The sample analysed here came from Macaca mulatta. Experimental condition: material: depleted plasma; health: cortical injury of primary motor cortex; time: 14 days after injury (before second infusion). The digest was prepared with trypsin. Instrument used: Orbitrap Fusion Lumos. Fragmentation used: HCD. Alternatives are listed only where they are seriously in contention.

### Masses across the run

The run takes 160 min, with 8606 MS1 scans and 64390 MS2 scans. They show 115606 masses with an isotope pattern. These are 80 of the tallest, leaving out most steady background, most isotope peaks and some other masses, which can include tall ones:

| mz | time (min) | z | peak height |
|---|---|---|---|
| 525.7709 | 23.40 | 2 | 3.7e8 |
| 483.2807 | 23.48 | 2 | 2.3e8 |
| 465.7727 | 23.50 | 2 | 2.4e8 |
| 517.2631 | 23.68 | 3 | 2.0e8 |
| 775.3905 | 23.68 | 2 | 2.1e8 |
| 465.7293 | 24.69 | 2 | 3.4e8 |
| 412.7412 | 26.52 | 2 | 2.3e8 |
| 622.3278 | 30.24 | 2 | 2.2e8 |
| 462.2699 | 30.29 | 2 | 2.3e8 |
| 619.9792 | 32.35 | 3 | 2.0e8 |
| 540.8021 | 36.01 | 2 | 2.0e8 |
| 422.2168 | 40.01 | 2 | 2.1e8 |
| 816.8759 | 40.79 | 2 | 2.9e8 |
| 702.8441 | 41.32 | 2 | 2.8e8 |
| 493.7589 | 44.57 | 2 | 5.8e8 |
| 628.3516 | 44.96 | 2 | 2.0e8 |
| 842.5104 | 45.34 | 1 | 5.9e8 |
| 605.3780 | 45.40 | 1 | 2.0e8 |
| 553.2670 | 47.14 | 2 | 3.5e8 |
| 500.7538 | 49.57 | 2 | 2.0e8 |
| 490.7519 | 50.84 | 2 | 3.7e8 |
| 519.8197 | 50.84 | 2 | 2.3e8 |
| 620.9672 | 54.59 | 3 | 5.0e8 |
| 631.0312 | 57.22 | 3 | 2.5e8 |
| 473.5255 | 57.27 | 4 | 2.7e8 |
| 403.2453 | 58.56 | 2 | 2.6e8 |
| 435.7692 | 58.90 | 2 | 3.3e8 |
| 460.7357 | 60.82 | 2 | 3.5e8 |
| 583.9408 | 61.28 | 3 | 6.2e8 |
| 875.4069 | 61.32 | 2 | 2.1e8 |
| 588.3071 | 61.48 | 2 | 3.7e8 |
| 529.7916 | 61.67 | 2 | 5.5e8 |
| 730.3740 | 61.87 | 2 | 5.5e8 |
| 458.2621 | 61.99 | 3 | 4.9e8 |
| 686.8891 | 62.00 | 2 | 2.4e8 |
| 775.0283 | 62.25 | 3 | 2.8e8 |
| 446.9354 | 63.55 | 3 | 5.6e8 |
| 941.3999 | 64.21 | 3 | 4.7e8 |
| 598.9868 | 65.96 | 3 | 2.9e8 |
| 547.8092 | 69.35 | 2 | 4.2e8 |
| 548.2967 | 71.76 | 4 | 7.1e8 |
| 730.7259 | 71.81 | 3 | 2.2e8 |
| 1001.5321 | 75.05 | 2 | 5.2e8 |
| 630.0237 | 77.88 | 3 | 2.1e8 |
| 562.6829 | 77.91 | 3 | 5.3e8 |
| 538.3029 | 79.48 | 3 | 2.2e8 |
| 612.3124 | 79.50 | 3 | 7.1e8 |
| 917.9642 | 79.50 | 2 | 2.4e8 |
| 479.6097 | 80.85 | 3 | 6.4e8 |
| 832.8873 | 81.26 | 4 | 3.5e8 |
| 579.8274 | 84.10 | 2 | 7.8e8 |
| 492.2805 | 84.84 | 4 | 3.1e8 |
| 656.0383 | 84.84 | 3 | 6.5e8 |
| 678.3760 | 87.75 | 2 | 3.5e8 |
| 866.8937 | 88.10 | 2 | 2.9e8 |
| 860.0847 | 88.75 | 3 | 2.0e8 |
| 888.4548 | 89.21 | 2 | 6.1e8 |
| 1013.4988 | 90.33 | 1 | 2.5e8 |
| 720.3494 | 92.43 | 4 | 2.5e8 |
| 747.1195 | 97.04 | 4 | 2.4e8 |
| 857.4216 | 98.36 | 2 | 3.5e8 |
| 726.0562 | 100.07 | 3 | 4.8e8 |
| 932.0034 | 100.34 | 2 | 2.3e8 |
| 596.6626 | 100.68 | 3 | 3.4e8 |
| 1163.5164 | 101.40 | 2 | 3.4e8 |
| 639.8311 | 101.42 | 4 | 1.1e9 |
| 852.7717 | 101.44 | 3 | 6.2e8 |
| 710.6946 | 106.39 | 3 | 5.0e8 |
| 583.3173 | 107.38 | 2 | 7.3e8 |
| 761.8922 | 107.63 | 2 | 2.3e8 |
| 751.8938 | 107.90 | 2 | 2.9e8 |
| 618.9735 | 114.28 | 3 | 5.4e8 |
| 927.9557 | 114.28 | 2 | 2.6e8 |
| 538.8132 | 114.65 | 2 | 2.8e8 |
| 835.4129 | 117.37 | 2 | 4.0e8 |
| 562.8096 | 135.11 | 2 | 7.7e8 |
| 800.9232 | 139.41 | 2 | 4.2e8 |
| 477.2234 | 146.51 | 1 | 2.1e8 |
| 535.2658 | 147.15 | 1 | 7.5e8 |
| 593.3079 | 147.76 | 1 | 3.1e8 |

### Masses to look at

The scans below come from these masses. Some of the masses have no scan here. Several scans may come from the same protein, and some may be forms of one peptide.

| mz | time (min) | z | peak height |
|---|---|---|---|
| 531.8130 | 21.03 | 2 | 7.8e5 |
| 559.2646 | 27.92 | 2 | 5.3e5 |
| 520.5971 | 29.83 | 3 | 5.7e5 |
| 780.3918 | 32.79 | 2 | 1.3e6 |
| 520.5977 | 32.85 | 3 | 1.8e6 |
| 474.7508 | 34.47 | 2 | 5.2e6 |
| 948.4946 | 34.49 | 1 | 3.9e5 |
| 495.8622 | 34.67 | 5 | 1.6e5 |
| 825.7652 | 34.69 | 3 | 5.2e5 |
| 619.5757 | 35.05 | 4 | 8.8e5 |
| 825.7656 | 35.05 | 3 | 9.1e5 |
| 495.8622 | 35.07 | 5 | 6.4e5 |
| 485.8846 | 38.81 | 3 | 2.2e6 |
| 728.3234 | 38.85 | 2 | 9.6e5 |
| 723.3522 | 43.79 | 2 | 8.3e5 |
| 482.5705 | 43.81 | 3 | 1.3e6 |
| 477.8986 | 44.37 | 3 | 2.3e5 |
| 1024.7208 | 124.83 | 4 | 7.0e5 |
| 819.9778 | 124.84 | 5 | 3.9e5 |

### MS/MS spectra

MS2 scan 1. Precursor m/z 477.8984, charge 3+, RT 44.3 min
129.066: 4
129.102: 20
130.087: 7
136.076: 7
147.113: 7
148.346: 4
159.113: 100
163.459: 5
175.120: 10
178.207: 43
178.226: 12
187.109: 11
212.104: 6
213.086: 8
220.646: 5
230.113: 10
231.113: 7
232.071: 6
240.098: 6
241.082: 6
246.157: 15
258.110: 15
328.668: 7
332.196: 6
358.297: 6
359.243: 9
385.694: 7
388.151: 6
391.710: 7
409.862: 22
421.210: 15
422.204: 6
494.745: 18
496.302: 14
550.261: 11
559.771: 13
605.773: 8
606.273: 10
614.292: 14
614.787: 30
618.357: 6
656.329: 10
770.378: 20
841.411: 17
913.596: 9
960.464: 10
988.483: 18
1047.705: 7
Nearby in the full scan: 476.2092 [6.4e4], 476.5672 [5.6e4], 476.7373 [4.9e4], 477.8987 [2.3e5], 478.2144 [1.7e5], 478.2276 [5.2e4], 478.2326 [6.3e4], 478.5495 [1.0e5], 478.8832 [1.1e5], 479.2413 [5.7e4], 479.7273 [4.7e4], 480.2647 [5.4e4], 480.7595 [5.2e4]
Labelled peaks: 159.113 a2; 175.120 y1; 187.109 b2; 230.113 internal-QE-CO; 240.098 internal-QE-H2O; 246.157 y2; 258.110 internal-QE; 328.668 y5^2; 359.243 y3; 385.694 y6^2; 421.210 y7^2; 494.745 y8^2; 496.302 y4; 550.261 y9-H2O^2; 614.292 y10-H2O^2; 614.787 y10-NH3^2; 656.329 y5; 770.378 y6; 841.411 y7; 988.483 y8
Proposed peptide: SVQEFANC[Carbamidomethyl]HLAR
Posterior probability: 0.99
Protein: Serotransferrin (TF, A0A5K1UJL3)

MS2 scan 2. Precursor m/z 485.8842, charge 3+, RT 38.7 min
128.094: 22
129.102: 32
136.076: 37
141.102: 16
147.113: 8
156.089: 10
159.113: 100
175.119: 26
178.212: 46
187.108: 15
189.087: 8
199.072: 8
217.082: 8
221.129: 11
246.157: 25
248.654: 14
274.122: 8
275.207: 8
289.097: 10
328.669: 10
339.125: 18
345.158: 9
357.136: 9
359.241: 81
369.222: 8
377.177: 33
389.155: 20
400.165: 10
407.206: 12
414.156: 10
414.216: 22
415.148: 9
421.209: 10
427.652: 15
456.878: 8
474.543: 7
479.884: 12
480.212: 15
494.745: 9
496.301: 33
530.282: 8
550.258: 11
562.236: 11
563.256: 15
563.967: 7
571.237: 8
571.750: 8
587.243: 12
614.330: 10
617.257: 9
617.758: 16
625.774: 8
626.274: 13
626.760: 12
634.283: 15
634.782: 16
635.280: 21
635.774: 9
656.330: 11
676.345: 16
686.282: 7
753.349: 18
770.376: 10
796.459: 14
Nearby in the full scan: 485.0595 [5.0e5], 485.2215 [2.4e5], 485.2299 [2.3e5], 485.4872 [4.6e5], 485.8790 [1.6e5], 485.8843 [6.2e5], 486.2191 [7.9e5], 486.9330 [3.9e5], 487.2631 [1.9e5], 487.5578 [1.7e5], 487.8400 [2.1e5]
Against scan 1, the neutral mass is about 23.96 Da heavier. Recurring here: scan 1's y2, y3, y4, y5, y5^2, y6, y7^2 and y8^2.
Labelled peaks: 159.113 a2; 175.119 y1; 187.108 b2; 246.157 y2; 248.654 y4^2; 328.669 y5^2; 359.241 y3; 377.177 y6-NH3^2; 421.209 y7^2; 479.884 parent-H2O^3; 480.212 parent-NH3^3; 494.745 y8^2; 496.301 y4; 562.236 y9-H2O^2; 626.274 y10-H2O^2; 626.760 y10-NH3^2; 635.280 y10^2; 656.330 y5; 753.349 y6-NH3; 770.376 y6
Proposed peptide: SVQEFANC[Carbamidomethyl]HLAR and an aluminium ion in place of three protons (+23.958 Da), position not fixed by the fragments
Posterior probability: 0.90
Protein: Serotransferrin (TF, A0A5K1UJL3)

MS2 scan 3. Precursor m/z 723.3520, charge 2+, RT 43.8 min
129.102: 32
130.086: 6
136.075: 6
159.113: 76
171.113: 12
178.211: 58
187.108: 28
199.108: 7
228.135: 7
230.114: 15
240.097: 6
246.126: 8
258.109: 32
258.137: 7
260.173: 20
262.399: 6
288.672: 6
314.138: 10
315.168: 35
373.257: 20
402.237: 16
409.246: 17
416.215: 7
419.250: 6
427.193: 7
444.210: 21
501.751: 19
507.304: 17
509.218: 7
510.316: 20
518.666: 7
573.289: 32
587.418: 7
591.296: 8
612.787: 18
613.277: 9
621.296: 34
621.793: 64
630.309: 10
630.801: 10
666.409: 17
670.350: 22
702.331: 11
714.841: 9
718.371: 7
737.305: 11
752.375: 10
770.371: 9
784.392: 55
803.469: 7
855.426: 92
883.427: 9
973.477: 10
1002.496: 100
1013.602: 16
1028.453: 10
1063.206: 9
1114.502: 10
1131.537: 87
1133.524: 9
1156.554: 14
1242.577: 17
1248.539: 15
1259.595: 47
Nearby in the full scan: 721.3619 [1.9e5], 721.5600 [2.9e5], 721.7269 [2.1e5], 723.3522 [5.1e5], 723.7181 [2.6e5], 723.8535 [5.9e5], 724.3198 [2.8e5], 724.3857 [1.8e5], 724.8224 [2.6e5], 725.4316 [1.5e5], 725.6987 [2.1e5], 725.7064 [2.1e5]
Against scan 1, the neutral mass is about 14.02 Da heavier. Shared peaks include scan 1's b2. Moved by the same mass: that scan's y2 to 260.173, y3 to 373.257, y4 to 510.316, y5 to 670.350, y6 to 784.392.
Labelled peaks: 159.113 a2; 187.108 b2; 228.135 internal-VQ; 230.114 internal-QE-CO; 240.097 internal-QE-H2O; 258.109 internal-QE; 260.173 y2; 315.168 b3; 373.257 y3; 416.215 a4; 444.210 b4; 501.751 y8^2; 510.316 y4; 621.296 y10-H2O^2; 621.793 y10-NH3^2; 630.309 y10^2; 670.350 y5; 714.841 parent-NH3^2; 784.392 y6; 855.426 y7; 1002.496 y8; 1114.502 y9-NH3; 1131.537 y9; 1242.577 y10-NH3; 1259.595 y10
Proposed peptide: SVQEFANC[Carbamidomethyl]HLAR[Methyl]
Posterior probability: 0.90
Protein: Serotransferrin (TF, A0A5K1UJL3)

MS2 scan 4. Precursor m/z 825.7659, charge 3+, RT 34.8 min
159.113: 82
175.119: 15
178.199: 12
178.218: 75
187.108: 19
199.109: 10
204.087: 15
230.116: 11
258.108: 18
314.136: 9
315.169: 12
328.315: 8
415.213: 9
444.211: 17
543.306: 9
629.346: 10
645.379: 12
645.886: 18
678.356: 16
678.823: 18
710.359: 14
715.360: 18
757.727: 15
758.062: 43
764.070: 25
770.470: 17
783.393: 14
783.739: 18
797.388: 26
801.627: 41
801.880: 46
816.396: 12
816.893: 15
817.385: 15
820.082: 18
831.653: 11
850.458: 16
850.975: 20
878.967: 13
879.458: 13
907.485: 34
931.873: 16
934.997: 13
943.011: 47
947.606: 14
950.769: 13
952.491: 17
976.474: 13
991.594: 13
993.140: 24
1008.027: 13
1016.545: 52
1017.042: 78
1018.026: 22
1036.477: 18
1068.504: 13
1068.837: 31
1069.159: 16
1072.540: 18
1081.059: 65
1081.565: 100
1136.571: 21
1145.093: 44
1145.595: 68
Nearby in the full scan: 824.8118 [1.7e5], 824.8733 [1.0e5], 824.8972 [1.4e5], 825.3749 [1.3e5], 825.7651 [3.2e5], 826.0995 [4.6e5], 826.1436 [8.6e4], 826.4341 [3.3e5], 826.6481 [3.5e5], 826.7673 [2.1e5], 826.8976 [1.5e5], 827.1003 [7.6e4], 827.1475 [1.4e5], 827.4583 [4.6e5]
Relative to scan 1, the neutral mass is about 1043.60 Da heavier. Shared peaks include that scan's b2. Moved by the same mass, divided by the ion's charge: scan 1's y5^2 to 850.458 (y15^2 here), y6^2 to 907.485 (y16^2 here), y7^2 to 943.011 (y17^2 here), y8^2 to 1016.545 (y18^2 here).
Labelled peaks: 159.113 a2; 187.108 b2; 315.169 b3; 444.211 b4; 645.379 y12^2; 645.886 y12^2 isotope; 820.082 parent-NH3^3; 850.458 y15^2; 907.485 y16^2; 943.011 y17^2; 991.594 y9; 1008.027 y18-NH3^2; 1016.545 y18^2; 1017.042 y18^2 isotope; 1072.540 y19-NH3^2; 1081.059 y19^2; 1081.565 y19^2 isotope; 1136.571 y20-NH3^2; 1145.093 y20^2; 1145.595 y20^2 isotope
Proposed peptide: SVQEFANC[Carbamidomethyl]HLARAPNHAVVARK
Posterior probability: 0.90
Protein: Serotransferrin (TF, A0A5K1UJL3)

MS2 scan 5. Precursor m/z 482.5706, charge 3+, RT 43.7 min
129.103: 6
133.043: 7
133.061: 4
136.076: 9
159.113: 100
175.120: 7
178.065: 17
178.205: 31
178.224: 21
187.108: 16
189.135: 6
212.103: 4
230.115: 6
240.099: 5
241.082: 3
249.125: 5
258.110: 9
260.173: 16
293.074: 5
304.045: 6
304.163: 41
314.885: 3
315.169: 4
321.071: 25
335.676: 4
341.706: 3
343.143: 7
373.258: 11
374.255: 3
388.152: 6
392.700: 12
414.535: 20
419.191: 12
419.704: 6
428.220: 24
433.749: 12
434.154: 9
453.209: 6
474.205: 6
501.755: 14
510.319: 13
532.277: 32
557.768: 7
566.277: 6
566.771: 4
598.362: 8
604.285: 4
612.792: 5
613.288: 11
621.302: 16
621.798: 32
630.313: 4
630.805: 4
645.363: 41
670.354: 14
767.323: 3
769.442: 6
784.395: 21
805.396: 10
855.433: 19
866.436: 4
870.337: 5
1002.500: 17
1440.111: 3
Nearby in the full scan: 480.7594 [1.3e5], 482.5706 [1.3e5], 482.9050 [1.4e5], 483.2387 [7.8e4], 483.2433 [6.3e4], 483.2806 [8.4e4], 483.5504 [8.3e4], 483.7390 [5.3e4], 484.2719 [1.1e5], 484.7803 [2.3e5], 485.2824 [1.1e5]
The same neutral mass as scan 3, in a different charge state and at about the same time. Recurring here: scan 3's y3, y4, y5, y6, y7, y8, y8^2 and y10^2.
Labelled peaks: 133.043 C(cam) immonium; 159.113 a2; 187.108 b2; 189.135 y1; 230.115 internal-QE-CO; 240.099 internal-QE-H2O; 258.110 internal-QE; 260.173 y2; 315.169 b3; 335.676 y5^2; 373.258 y3; 392.700 y6^2; 419.704 y7-NH3^2; 428.220 y7^2; 501.755 y8^2; 510.319 y4; 557.768 y9-NH3^2; 566.277 y9^2; 621.302 y10-H2O^2; 621.798 y10-NH3^2; 630.313 y10^2; 670.354 y5; 784.395 y6; 855.433 y7; 1002.500 y8
Proposed peptide: SVQEFANC[Carbamidomethyl]HLAR[Methyl]
Posterior probability: 0.90
Protein: Serotransferrin (TF, A0A5K1UJL3)

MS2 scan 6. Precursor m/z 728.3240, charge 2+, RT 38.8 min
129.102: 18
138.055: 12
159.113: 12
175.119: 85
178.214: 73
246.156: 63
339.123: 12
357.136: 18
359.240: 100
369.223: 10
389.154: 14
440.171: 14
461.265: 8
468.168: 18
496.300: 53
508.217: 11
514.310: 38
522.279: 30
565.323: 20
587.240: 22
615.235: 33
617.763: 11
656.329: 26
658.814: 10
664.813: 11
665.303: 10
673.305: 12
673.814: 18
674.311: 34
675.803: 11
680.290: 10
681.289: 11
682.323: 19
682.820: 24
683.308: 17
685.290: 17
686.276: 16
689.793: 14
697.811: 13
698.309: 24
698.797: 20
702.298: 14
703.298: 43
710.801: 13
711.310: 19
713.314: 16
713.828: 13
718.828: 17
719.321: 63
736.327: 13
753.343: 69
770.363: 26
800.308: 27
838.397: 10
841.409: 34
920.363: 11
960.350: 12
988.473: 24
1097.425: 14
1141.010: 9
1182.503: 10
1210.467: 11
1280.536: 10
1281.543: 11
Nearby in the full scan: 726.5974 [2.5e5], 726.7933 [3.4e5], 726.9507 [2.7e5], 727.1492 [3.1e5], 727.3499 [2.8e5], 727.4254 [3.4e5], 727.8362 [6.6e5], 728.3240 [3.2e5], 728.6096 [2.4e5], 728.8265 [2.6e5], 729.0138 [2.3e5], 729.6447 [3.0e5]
The same neutral mass as scan 2, at another charge and at about the same time. The peaks in common include scan 2's y1, y2, y3, y4, y5 and y6.
Labelled peaks: 159.113 a2; 175.119 y1; 246.156 y2; 359.240 y3; 440.171 a4; 468.168 b4; 496.300 y4; 587.240 a5; 615.235 b5; 656.329 y5; 675.803 y11-H2O^2; 686.276 b6; 719.321 parent-H2O^2; 753.343 y6-NH3; 770.363 y6; 800.308 b7; 841.409 y7; 960.350 b8; 988.473 y8; 1097.425 b9; 1210.467 b10; 1281.543 b11
Proposed peptide: SVQEFANC[Carbamidomethyl]HLAR with an aluminium ion in place of three protons (+23.958 Da) (unlocalised)
Posterior probability: 0.90
Protein: Serotransferrin (TF, A0A5K1UJL3)

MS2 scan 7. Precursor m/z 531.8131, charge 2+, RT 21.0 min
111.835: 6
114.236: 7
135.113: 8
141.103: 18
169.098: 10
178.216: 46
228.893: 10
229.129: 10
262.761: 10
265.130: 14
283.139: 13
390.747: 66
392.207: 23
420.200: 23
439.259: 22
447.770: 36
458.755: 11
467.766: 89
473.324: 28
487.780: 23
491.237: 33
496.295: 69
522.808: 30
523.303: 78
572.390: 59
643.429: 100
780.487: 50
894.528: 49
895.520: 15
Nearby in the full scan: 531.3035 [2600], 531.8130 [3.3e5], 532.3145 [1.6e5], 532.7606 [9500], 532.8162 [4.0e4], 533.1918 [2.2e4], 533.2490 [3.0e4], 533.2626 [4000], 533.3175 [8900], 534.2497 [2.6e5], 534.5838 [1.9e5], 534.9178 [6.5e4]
Labelled peaks: 141.103 a2; 169.098 b2; 265.130 b3-H2O; 283.139 b3; 390.747 y7^2; 392.207 a4; 420.200 b4; 439.259 y8-NH3^2; 447.770 y8^2; 473.324 y4; 487.780 y9-NH3^2; 491.237 b5; 496.295 y9^2; 522.808 parent-H2O^2; 523.303 parent-NH3^2; 572.390 y5; 643.429 y6; 780.487 y7; 894.528 y8
Proposed peptide: APNHAVVARK
Posterior probability: 0.99
Protein: Serotransferrin (TF, A0A5K1UJL3)

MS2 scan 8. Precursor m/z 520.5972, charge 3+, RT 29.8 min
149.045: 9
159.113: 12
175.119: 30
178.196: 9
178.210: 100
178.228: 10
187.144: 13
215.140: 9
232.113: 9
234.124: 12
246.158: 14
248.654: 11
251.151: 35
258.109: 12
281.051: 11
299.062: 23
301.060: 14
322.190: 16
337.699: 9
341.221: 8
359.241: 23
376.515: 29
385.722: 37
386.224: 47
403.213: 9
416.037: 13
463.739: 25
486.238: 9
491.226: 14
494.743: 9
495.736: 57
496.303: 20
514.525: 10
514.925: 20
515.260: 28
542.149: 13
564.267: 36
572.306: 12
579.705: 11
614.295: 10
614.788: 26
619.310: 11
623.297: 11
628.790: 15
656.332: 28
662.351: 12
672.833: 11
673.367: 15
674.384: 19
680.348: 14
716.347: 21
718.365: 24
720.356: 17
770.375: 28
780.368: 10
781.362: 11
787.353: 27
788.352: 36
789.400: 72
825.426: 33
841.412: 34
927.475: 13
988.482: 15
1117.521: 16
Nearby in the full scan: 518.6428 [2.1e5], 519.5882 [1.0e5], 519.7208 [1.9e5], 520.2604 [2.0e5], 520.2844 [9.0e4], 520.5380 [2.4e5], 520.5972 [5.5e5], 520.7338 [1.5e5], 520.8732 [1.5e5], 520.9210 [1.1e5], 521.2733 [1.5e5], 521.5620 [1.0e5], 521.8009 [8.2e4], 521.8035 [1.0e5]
Against scan 1, the neutral mass is about 128.10 Da heavier. Shared peaks include that scan's y2, y3, y4, y5, y6, y7, y8 and y8^2.
Labelled peaks: 175.119 y1; 246.158 y2; 248.654 y4^2; 322.190 internal-HLA; 359.241 y3; 494.743 y8^2; 496.303 y4; 514.925 parent-NH3^3; 515.260 parent-NH3^3 isotope; 572.306 b5; 614.295 y10-H2O^2; 614.788 y10-NH3^2; 623.297 y10^2; 656.332 y5; 672.833 y11^2; 716.347 y12^2; 770.375 y6; 841.412 y7; 988.482 y8; 1117.521 y9
Proposed peptide: KSVQEFANC[Carbamidomethyl]HLAR
Posterior probability: 0.99
Protein: Serotransferrin (TF, A0A5K1UJL3)

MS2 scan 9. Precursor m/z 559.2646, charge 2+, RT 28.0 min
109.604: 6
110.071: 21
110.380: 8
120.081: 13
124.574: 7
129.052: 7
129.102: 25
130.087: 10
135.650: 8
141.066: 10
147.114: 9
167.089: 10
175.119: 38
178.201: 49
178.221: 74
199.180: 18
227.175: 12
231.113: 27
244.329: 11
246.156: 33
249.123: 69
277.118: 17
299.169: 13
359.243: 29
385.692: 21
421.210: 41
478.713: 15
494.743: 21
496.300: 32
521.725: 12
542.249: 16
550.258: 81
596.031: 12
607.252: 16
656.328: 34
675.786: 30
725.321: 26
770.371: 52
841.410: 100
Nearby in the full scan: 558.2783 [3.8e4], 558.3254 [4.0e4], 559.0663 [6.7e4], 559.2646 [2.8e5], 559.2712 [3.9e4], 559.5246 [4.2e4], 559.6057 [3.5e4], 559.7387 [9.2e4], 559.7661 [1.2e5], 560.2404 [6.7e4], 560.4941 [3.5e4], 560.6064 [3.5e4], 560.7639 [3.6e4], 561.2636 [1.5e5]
Against scan 1, this peptide measures about 314.16 Da lighter. The peaks in common include that scan's y3, y4, y5, y6, y6^2, y7, y7^2 and y8^2.
Labelled peaks: 110.071 H immonium; 120.081 F immonium; 175.119 y1; 246.156 y2; 249.123 a2; 277.118 b2; 359.243 y3; 385.692 y6^2; 421.210 y7^2; 494.743 y8^2; 496.300 y4; 550.258 parent-H2O^2; 656.328 y5; 770.371 y6; 841.410 y7
Proposed peptide: EFANC[Carbamidomethyl]HLAR
Posterior probability: 0.99
Protein: Serotransferrin (TF, A0A5K1UJL3)

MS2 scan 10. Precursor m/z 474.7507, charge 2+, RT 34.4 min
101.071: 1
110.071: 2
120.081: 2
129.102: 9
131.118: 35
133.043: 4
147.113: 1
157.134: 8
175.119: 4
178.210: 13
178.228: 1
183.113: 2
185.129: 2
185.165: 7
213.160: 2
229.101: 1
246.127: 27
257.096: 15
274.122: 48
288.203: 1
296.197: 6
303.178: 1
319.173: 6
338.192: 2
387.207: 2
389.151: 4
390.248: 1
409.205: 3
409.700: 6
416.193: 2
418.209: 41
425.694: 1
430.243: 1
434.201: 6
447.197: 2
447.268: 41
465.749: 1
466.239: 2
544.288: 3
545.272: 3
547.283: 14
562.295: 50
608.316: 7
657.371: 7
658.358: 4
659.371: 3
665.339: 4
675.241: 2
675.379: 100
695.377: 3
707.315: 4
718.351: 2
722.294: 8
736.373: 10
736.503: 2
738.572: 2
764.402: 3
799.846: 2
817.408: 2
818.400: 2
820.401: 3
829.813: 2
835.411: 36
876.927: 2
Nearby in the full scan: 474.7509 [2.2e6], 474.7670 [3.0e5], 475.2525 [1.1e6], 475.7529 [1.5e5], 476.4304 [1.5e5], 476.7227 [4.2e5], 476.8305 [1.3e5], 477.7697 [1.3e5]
Labelled peaks: 129.102 y1-H2O; 133.043 C(cam) immonium; 147.113 y1; 246.127 a2; 274.122 b2; 338.192 y6^2; 387.207 b3; 389.151 internal-C[Carbamidomethyl]LD; 390.248 y3; 409.205 y7-H2O^2; 418.209 y7^2; 430.243 y4-NH3; 447.268 y4; 465.749 parent-H2O^2; 466.239 parent-NH3^2; 544.288 y5-H2O; 545.272 y5-NH3; 562.295 y5; 657.371 y6-H2O; 658.358 y6-NH3; 675.379 y6; 835.411 y7
Proposed peptide: LC[Carbamidomethyl]LDGSRK
Posterior probability: 0.99
Protein: Serotransferrin (TF, A0A5K1UJL3)

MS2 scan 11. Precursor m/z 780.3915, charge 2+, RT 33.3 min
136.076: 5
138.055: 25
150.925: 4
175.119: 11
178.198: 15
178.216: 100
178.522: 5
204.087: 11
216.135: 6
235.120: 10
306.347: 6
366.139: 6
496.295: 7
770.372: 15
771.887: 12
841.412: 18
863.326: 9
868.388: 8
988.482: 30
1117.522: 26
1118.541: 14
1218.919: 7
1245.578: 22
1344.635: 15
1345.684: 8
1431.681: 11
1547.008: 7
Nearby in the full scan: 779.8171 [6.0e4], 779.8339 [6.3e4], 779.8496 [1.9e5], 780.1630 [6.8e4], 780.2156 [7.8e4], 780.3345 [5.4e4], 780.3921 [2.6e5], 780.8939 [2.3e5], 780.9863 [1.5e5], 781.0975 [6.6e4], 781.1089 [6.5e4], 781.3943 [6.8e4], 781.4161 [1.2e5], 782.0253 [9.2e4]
Same neutral mass as scan 8, at another charge, but 3 min later. The peaks in common include scan 8's y1, y4, y6, y7, y8 and y9.
Labelled peaks: 175.119 y1; 216.135 b2; 496.295 y4; 770.372 y6; 841.412 y7; 988.482 y8; 1117.522 y9; 1245.578 y10; 1431.681 y12
Proposed peptide: KSVQEFANC[Carbamidomethyl]HLAR
Posterior probability: 0.99
Protein: Serotransferrin (TF, A0A5K1UJL3)

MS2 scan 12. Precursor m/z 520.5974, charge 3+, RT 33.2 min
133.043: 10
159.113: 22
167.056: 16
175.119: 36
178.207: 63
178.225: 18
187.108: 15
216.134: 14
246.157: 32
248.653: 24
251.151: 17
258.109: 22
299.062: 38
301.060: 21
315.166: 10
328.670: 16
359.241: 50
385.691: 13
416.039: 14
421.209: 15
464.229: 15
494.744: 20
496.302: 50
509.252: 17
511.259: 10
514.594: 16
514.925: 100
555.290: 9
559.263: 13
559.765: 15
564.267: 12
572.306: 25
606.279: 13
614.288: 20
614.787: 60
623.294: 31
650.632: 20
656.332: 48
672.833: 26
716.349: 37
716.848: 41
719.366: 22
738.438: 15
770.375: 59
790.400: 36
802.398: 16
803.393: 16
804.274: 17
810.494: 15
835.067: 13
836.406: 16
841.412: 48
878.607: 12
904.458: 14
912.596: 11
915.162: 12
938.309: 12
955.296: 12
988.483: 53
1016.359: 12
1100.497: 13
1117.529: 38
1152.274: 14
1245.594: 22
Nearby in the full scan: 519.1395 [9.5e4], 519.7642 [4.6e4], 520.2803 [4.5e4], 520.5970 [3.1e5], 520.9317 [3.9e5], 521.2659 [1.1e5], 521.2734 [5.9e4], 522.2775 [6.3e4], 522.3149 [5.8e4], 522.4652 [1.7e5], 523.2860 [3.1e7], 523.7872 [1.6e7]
The same precursor as scan 8, but 3 min later. The peaks in common include that scan's y6, y7, y8, y8^2, y9, y10^2, y11^2 and y12^2.
Labelled peaks: 133.043 C(cam) immonium; 159.113 internal-SV-CO; 175.119 y1; 187.108 internal-SV; 216.134 b2; 246.157 y2; 248.653 y4^2; 251.151 internal-HL; 258.109 internal-QE; 315.166 internal-SVQ; 328.670 y5^2; 359.241 y3; 385.691 y6^2; 421.209 y7^2; 494.744 y8^2; 496.302 y4; 514.594 parent-H2O^3; 514.925 parent-NH3^3; 559.263 y9^2; 559.765 y9^2 isotope; 572.306 b5; 614.288 y10-H2O^2; 614.787 y10-NH3^2; 623.294 y10^2; 656.332 y5; 672.833 y11^2; 716.349 y12^2; 716.848 y12^2 isotope; 719.366 b6; 770.375 y6; 790.400 b7; 841.412 y7; 904.458 b8; 988.483 y8; 1100.497 y9-NH3; 1117.529 y9; 1245.594 y10
Proposed peptide: KSVQEFANC[Carbamidomethyl]HLAR
Posterior probability: 0.99
Protein: Serotransferrin (TF, A0A5K1UJL3)

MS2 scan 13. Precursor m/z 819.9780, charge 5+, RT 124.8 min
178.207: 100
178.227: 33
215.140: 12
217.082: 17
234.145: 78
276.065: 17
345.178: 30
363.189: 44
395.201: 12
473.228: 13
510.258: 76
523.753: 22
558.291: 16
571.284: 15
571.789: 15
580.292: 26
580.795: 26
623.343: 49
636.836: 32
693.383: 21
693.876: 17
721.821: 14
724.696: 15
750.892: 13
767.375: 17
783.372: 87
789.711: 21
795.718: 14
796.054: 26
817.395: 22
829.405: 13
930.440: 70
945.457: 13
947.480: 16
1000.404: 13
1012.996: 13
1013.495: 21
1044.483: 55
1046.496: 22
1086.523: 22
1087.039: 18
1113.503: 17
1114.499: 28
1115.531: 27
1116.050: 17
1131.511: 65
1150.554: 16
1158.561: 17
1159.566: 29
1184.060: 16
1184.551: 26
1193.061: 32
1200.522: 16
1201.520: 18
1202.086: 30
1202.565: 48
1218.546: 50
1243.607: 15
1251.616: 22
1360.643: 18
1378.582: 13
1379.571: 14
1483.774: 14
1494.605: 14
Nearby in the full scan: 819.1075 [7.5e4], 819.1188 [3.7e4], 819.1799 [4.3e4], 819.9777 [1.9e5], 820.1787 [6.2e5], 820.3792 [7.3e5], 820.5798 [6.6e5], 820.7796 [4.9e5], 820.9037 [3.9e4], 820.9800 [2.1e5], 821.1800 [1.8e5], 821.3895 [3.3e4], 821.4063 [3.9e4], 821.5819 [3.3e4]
Labelled peaks: 215.140 internal-TL; 217.082 internal-TD; 234.145 y2; 276.065 internal-DC[Carbamidomethyl]; 345.178 y3-H2O; 363.189 y3; 473.228 b8^2; 510.258 y4; 523.753 b9^2; 558.291 b5; 571.284 b10-H2O^2; 571.789 b10-NH3^2; 580.292 b10^2; 580.795 b10^2 isotope; 623.343 y5; 636.836 b11^2; 693.383 b12^2; 724.696 b18^3; 750.892 b13^2; 783.372 y6; 817.395 b7; 930.440 y7; 945.457 b8; 947.480 b16^2; 1012.996 b17^2; 1013.495 b17^2 isotope; 1044.483 y8; 1046.496 b9; 1086.523 b18^2; 1113.503 y9-H2O; 1114.499 y9-NH3; 1131.511 y9; 1158.561 b20^2; 1159.566 b10; 1193.061 b21-H2O^2; 1201.520 y10-NH3; 1202.086 b21^2; 1218.546 y10; 1251.616 b22^2; 1378.582 y11
Proposed peptide: KDKADC[Carbamidomethyl]VQTLLLDQQHMFGSSVTDC[Carbamidomethyl]SSNFC[Carbamidomethyl]LFESK
Posterior probability: 0.99
Protein: Serotransferrin (TF, A0A5K1UJL3)

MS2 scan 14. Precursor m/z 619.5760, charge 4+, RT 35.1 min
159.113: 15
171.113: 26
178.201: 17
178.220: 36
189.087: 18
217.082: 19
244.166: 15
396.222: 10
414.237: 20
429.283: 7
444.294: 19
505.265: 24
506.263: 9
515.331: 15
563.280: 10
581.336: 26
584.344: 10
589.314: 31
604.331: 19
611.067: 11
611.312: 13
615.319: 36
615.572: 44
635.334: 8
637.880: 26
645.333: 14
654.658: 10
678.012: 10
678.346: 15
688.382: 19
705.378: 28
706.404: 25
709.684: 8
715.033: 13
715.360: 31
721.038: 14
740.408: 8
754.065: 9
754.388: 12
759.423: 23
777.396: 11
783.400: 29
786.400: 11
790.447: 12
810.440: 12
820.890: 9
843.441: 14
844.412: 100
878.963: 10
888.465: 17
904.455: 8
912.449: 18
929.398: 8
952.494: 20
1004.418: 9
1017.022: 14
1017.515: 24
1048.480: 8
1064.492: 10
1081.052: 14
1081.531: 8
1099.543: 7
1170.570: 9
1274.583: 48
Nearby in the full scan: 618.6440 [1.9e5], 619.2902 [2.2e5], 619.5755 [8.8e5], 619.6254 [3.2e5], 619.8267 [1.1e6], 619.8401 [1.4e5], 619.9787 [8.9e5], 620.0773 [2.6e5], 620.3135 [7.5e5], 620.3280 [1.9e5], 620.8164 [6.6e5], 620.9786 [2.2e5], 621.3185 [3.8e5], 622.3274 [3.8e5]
Compared with scan 12, the neutral mass is about 915.50 Da heavier. Shared peaks include that scan's b8. Moved by the same mass, divided by the ion's charge: scan 12's y4^2 to 706.404 (y13^2 here), y6^2 to 843.441 (y15^2 here), y7^2 to 878.963 (y16^2 here), y8^2 to 952.494 (y17^2 here), y9^2 to 1017.022 (y18^2 here).
Labelled peaks: 444.294 y4; 515.331 y5; 581.336 y11^2; 615.319 parent-NH3^4; 615.572 parent-NH3^4 isotope; 635.334 y17^3; 637.880 y12^2; 678.012 b18^3; 678.346 y18^3; 706.404 y13^2; 721.038 y19^3; 754.065 y20^3; 843.441 y15^2; 878.963 y16^2; 904.455 b8; 912.449 b16^2; 952.494 y17^2; 1017.022 y18^2; 1017.515 y18^2 isotope; 1064.492 b9; 1081.052 y19^2
Proposed peptide: KSVQEFANC[Carbamidomethyl]HLARAPNHAVVAR
Posterior probability: 0.99
Protein: Serotransferrin (TF, A0A5K1UJL3)
Apparently also in the isolation window: AVGDKLPEC[Carbamidomethyl]EAVC[Carbamidomethyl]GKPK (3+), giving 171.113 b2; 244.166 y2; 429.283 y4; 584.344 b6; 589.314 y5; 688.382 y6; 759.423 y7; 810.440 b8; 888.465 y8; 1274.583 y11

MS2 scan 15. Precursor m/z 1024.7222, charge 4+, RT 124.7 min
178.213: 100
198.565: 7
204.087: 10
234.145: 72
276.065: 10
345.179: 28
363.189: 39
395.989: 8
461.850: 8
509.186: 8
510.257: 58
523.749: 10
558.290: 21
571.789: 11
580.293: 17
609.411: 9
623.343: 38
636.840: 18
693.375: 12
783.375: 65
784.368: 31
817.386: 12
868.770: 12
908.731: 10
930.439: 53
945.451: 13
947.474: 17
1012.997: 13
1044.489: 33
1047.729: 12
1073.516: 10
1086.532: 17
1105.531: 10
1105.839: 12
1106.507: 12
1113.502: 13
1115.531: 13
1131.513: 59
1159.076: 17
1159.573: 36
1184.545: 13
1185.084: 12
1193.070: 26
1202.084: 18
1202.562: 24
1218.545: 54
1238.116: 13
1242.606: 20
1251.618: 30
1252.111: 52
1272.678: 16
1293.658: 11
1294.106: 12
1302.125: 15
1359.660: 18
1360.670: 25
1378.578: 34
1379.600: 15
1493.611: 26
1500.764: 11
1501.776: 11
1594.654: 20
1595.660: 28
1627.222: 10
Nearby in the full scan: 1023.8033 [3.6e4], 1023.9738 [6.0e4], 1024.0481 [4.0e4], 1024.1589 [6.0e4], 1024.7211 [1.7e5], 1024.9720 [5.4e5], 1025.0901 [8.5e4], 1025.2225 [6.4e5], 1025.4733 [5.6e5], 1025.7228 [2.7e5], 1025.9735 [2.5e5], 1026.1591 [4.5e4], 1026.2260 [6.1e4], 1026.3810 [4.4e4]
Same neutral mass as scan 13, in a different charge state and at about the same time. The peaks in common include that scan's y4, y5, y6, y7, y8, y9, y10 and y11.
Labelled peaks: 234.145 y2; 276.065 internal-DC[Carbamidomethyl]; 345.179 y3-H2O; 363.189 y3; 510.257 y4; 523.749 b9^2; 558.290 b5; 571.789 b10-NH3^2; 580.293 b10^2; 623.343 y5; 636.840 b11^2; 693.375 b12^2; 783.375 y6; 817.386 b7; 930.439 y7; 945.451 b8; 947.474 b16^2; 1012.997 b17^2; 1044.489 y8; 1086.532 b18^2; 1113.502 y9-H2O; 1131.513 y9; 1159.573 b10; 1193.070 b21-H2O^2; 1202.084 b21^2; 1218.545 y10; 1242.606 b22-H2O^2; 1251.618 b22^2; 1252.111 b22^2 isotope; 1272.678 b11; 1302.125 b23^2; 1359.660 b24^2; 1378.578 y11; 1493.611 y12; 1500.764 b13; 1501.776 b13 isotope; 1594.654 y13; 1595.660 y13 isotope
Proposed peptide: KDKADC[Carbamidomethyl]VQTLLLDQQHMFGSSVTDC[Carbamidomethyl]SSNFC[Carbamidomethyl]LFESK
Posterior probability: 0.99
Protein: Serotransferrin (TF, A0A5K1UJL3)

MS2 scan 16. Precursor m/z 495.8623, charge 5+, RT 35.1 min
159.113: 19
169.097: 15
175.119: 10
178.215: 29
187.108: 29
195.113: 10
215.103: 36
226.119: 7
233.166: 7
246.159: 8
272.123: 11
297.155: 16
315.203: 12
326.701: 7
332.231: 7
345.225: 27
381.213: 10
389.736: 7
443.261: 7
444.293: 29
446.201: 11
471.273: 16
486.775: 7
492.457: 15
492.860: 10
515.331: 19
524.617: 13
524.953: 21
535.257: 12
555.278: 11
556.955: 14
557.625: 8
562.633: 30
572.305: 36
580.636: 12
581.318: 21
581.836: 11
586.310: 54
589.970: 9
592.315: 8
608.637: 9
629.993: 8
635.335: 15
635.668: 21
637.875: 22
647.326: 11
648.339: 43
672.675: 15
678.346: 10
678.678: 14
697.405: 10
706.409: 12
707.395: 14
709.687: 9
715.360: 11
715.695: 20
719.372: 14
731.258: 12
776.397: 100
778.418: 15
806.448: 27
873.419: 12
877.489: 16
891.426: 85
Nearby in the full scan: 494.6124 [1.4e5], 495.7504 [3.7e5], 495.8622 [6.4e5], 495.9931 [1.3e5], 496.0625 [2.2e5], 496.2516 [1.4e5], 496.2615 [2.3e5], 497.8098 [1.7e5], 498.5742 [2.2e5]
Same neutral mass as scan 14, at another charge and at about the same time. Recurring here: that scan's y4, y5, y12^2, y13^2, y17^3 and y18^3.
Labelled peaks: 175.119 y1; 246.159 y2; 315.203 b3; 326.701 y6^2; 345.225 y3; 443.261 b4; 444.293 y4; 471.273 y13^3; 492.457 parent-NH3^5; 515.331 y5; 524.617 y14^3; 524.953 y14^3 isotope; 555.278 b5-NH3; 562.633 y15^3; 572.305 b5; 586.310 y16^3; 608.637 b16^3; 635.335 y17^3; 635.668 y17^3 isotope; 637.875 y12^2; 678.346 y18^3; 678.678 y18^3 isotope; 706.409 y13^2; 719.372 b6
Proposed peptide: KSVQEFANC[Carbamidomethyl]HLARAPNHAVVAR
Posterior probability: 0.99
Protein: Serotransferrin (TF, A0A5K1UJL3)

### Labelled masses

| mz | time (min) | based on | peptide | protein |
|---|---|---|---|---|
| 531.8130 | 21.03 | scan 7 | APNHAVVARK | Serotransferrin (A0A5K1UJL3) |
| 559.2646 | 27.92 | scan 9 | EFANC[Carbamidomethyl]HLAR | Serotransferrin (A0A5K1UJL3) |
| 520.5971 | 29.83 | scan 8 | KSVQEFANC[Carbamidomethyl]HLAR | Serotransferrin (A0A5K1UJL3) |
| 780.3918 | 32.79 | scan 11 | KSVQEFANC[Carbamidomethyl]HLAR | Serotransferrin (A0A5K1UJL3) |
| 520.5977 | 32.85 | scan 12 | KSVQEFANC[Carbamidomethyl]HLAR | Serotransferrin (A0A5K1UJL3) |
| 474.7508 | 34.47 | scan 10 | LC[Carbamidomethyl]LDGSRK | Serotransferrin (A0A5K1UJL3) |
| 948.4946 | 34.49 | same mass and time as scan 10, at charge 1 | LC[Carbamidomethyl]LDGSRK | Serotransferrin (A0A5K1UJL3) |
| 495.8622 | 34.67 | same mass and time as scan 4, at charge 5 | SVQEFANC[Carbamidomethyl]HLARAPNHAVVARK | Serotransferrin (A0A5K1UJL3) |
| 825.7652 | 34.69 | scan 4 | SVQEFANC[Carbamidomethyl]HLARAPNHAVVARK | Serotransferrin (A0A5K1UJL3) |
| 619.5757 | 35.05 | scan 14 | KSVQEFANC[Carbamidomethyl]HLARAPNHAVVAR | Serotransferrin (A0A5K1UJL3) |
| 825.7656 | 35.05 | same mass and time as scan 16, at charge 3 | KSVQEFANC[Carbamidomethyl]HLARAPNHAVVAR | Serotransferrin (A0A5K1UJL3) |
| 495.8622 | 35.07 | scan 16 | KSVQEFANC[Carbamidomethyl]HLARAPNHAVVAR | Serotransferrin (A0A5K1UJL3) |
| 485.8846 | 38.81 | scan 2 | SVQEFANC[Carbamidomethyl]HLAR plus an aluminium ion in place of three protons (+23.958 Da), site not determined | Serotransferrin (A0A5K1UJL3) |
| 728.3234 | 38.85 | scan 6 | SVQEFANC[Carbamidomethyl]HLAR, carrying an aluminium ion in place of three protons (+23.958 Da) at an undetermined site | Serotransferrin (A0A5K1UJL3) |
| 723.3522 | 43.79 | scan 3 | SVQEFANC[Carbamidomethyl]HLAR[Methyl] | Serotransferrin (A0A5K1UJL3) |
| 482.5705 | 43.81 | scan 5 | SVQEFANC[Carbamidomethyl]HLAR[Methyl] | Serotransferrin (A0A5K1UJL3) |
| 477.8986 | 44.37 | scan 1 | SVQEFANC[Carbamidomethyl]HLAR | Serotransferrin (A0A5K1UJL3) |
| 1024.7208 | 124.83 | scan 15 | KDKADC[Carbamidomethyl]VQTLLLDQQHMFGSSVTDC[Carbamidomethyl]SSNFC[Carbamidomethyl]LFESK | Serotransferrin (A0A5K1UJL3) |
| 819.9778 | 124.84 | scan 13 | KDKADC[Carbamidomethyl]VQTLLLDQQHMFGSSVTDC[Carbamidomethyl]SSNFC[Carbamidomethyl]LFESK | Serotransferrin (A0A5K1UJL3) |

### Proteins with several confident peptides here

- Scans 1, 2, 3, 4, 5, 6, 7, 8, 9, 10, 11, 12, 13, 14, 15 and 16: 8 peptides of Serotransferrin (TF, A0A5K1UJL3). These scans cover residues 581-644 of its 698 residues.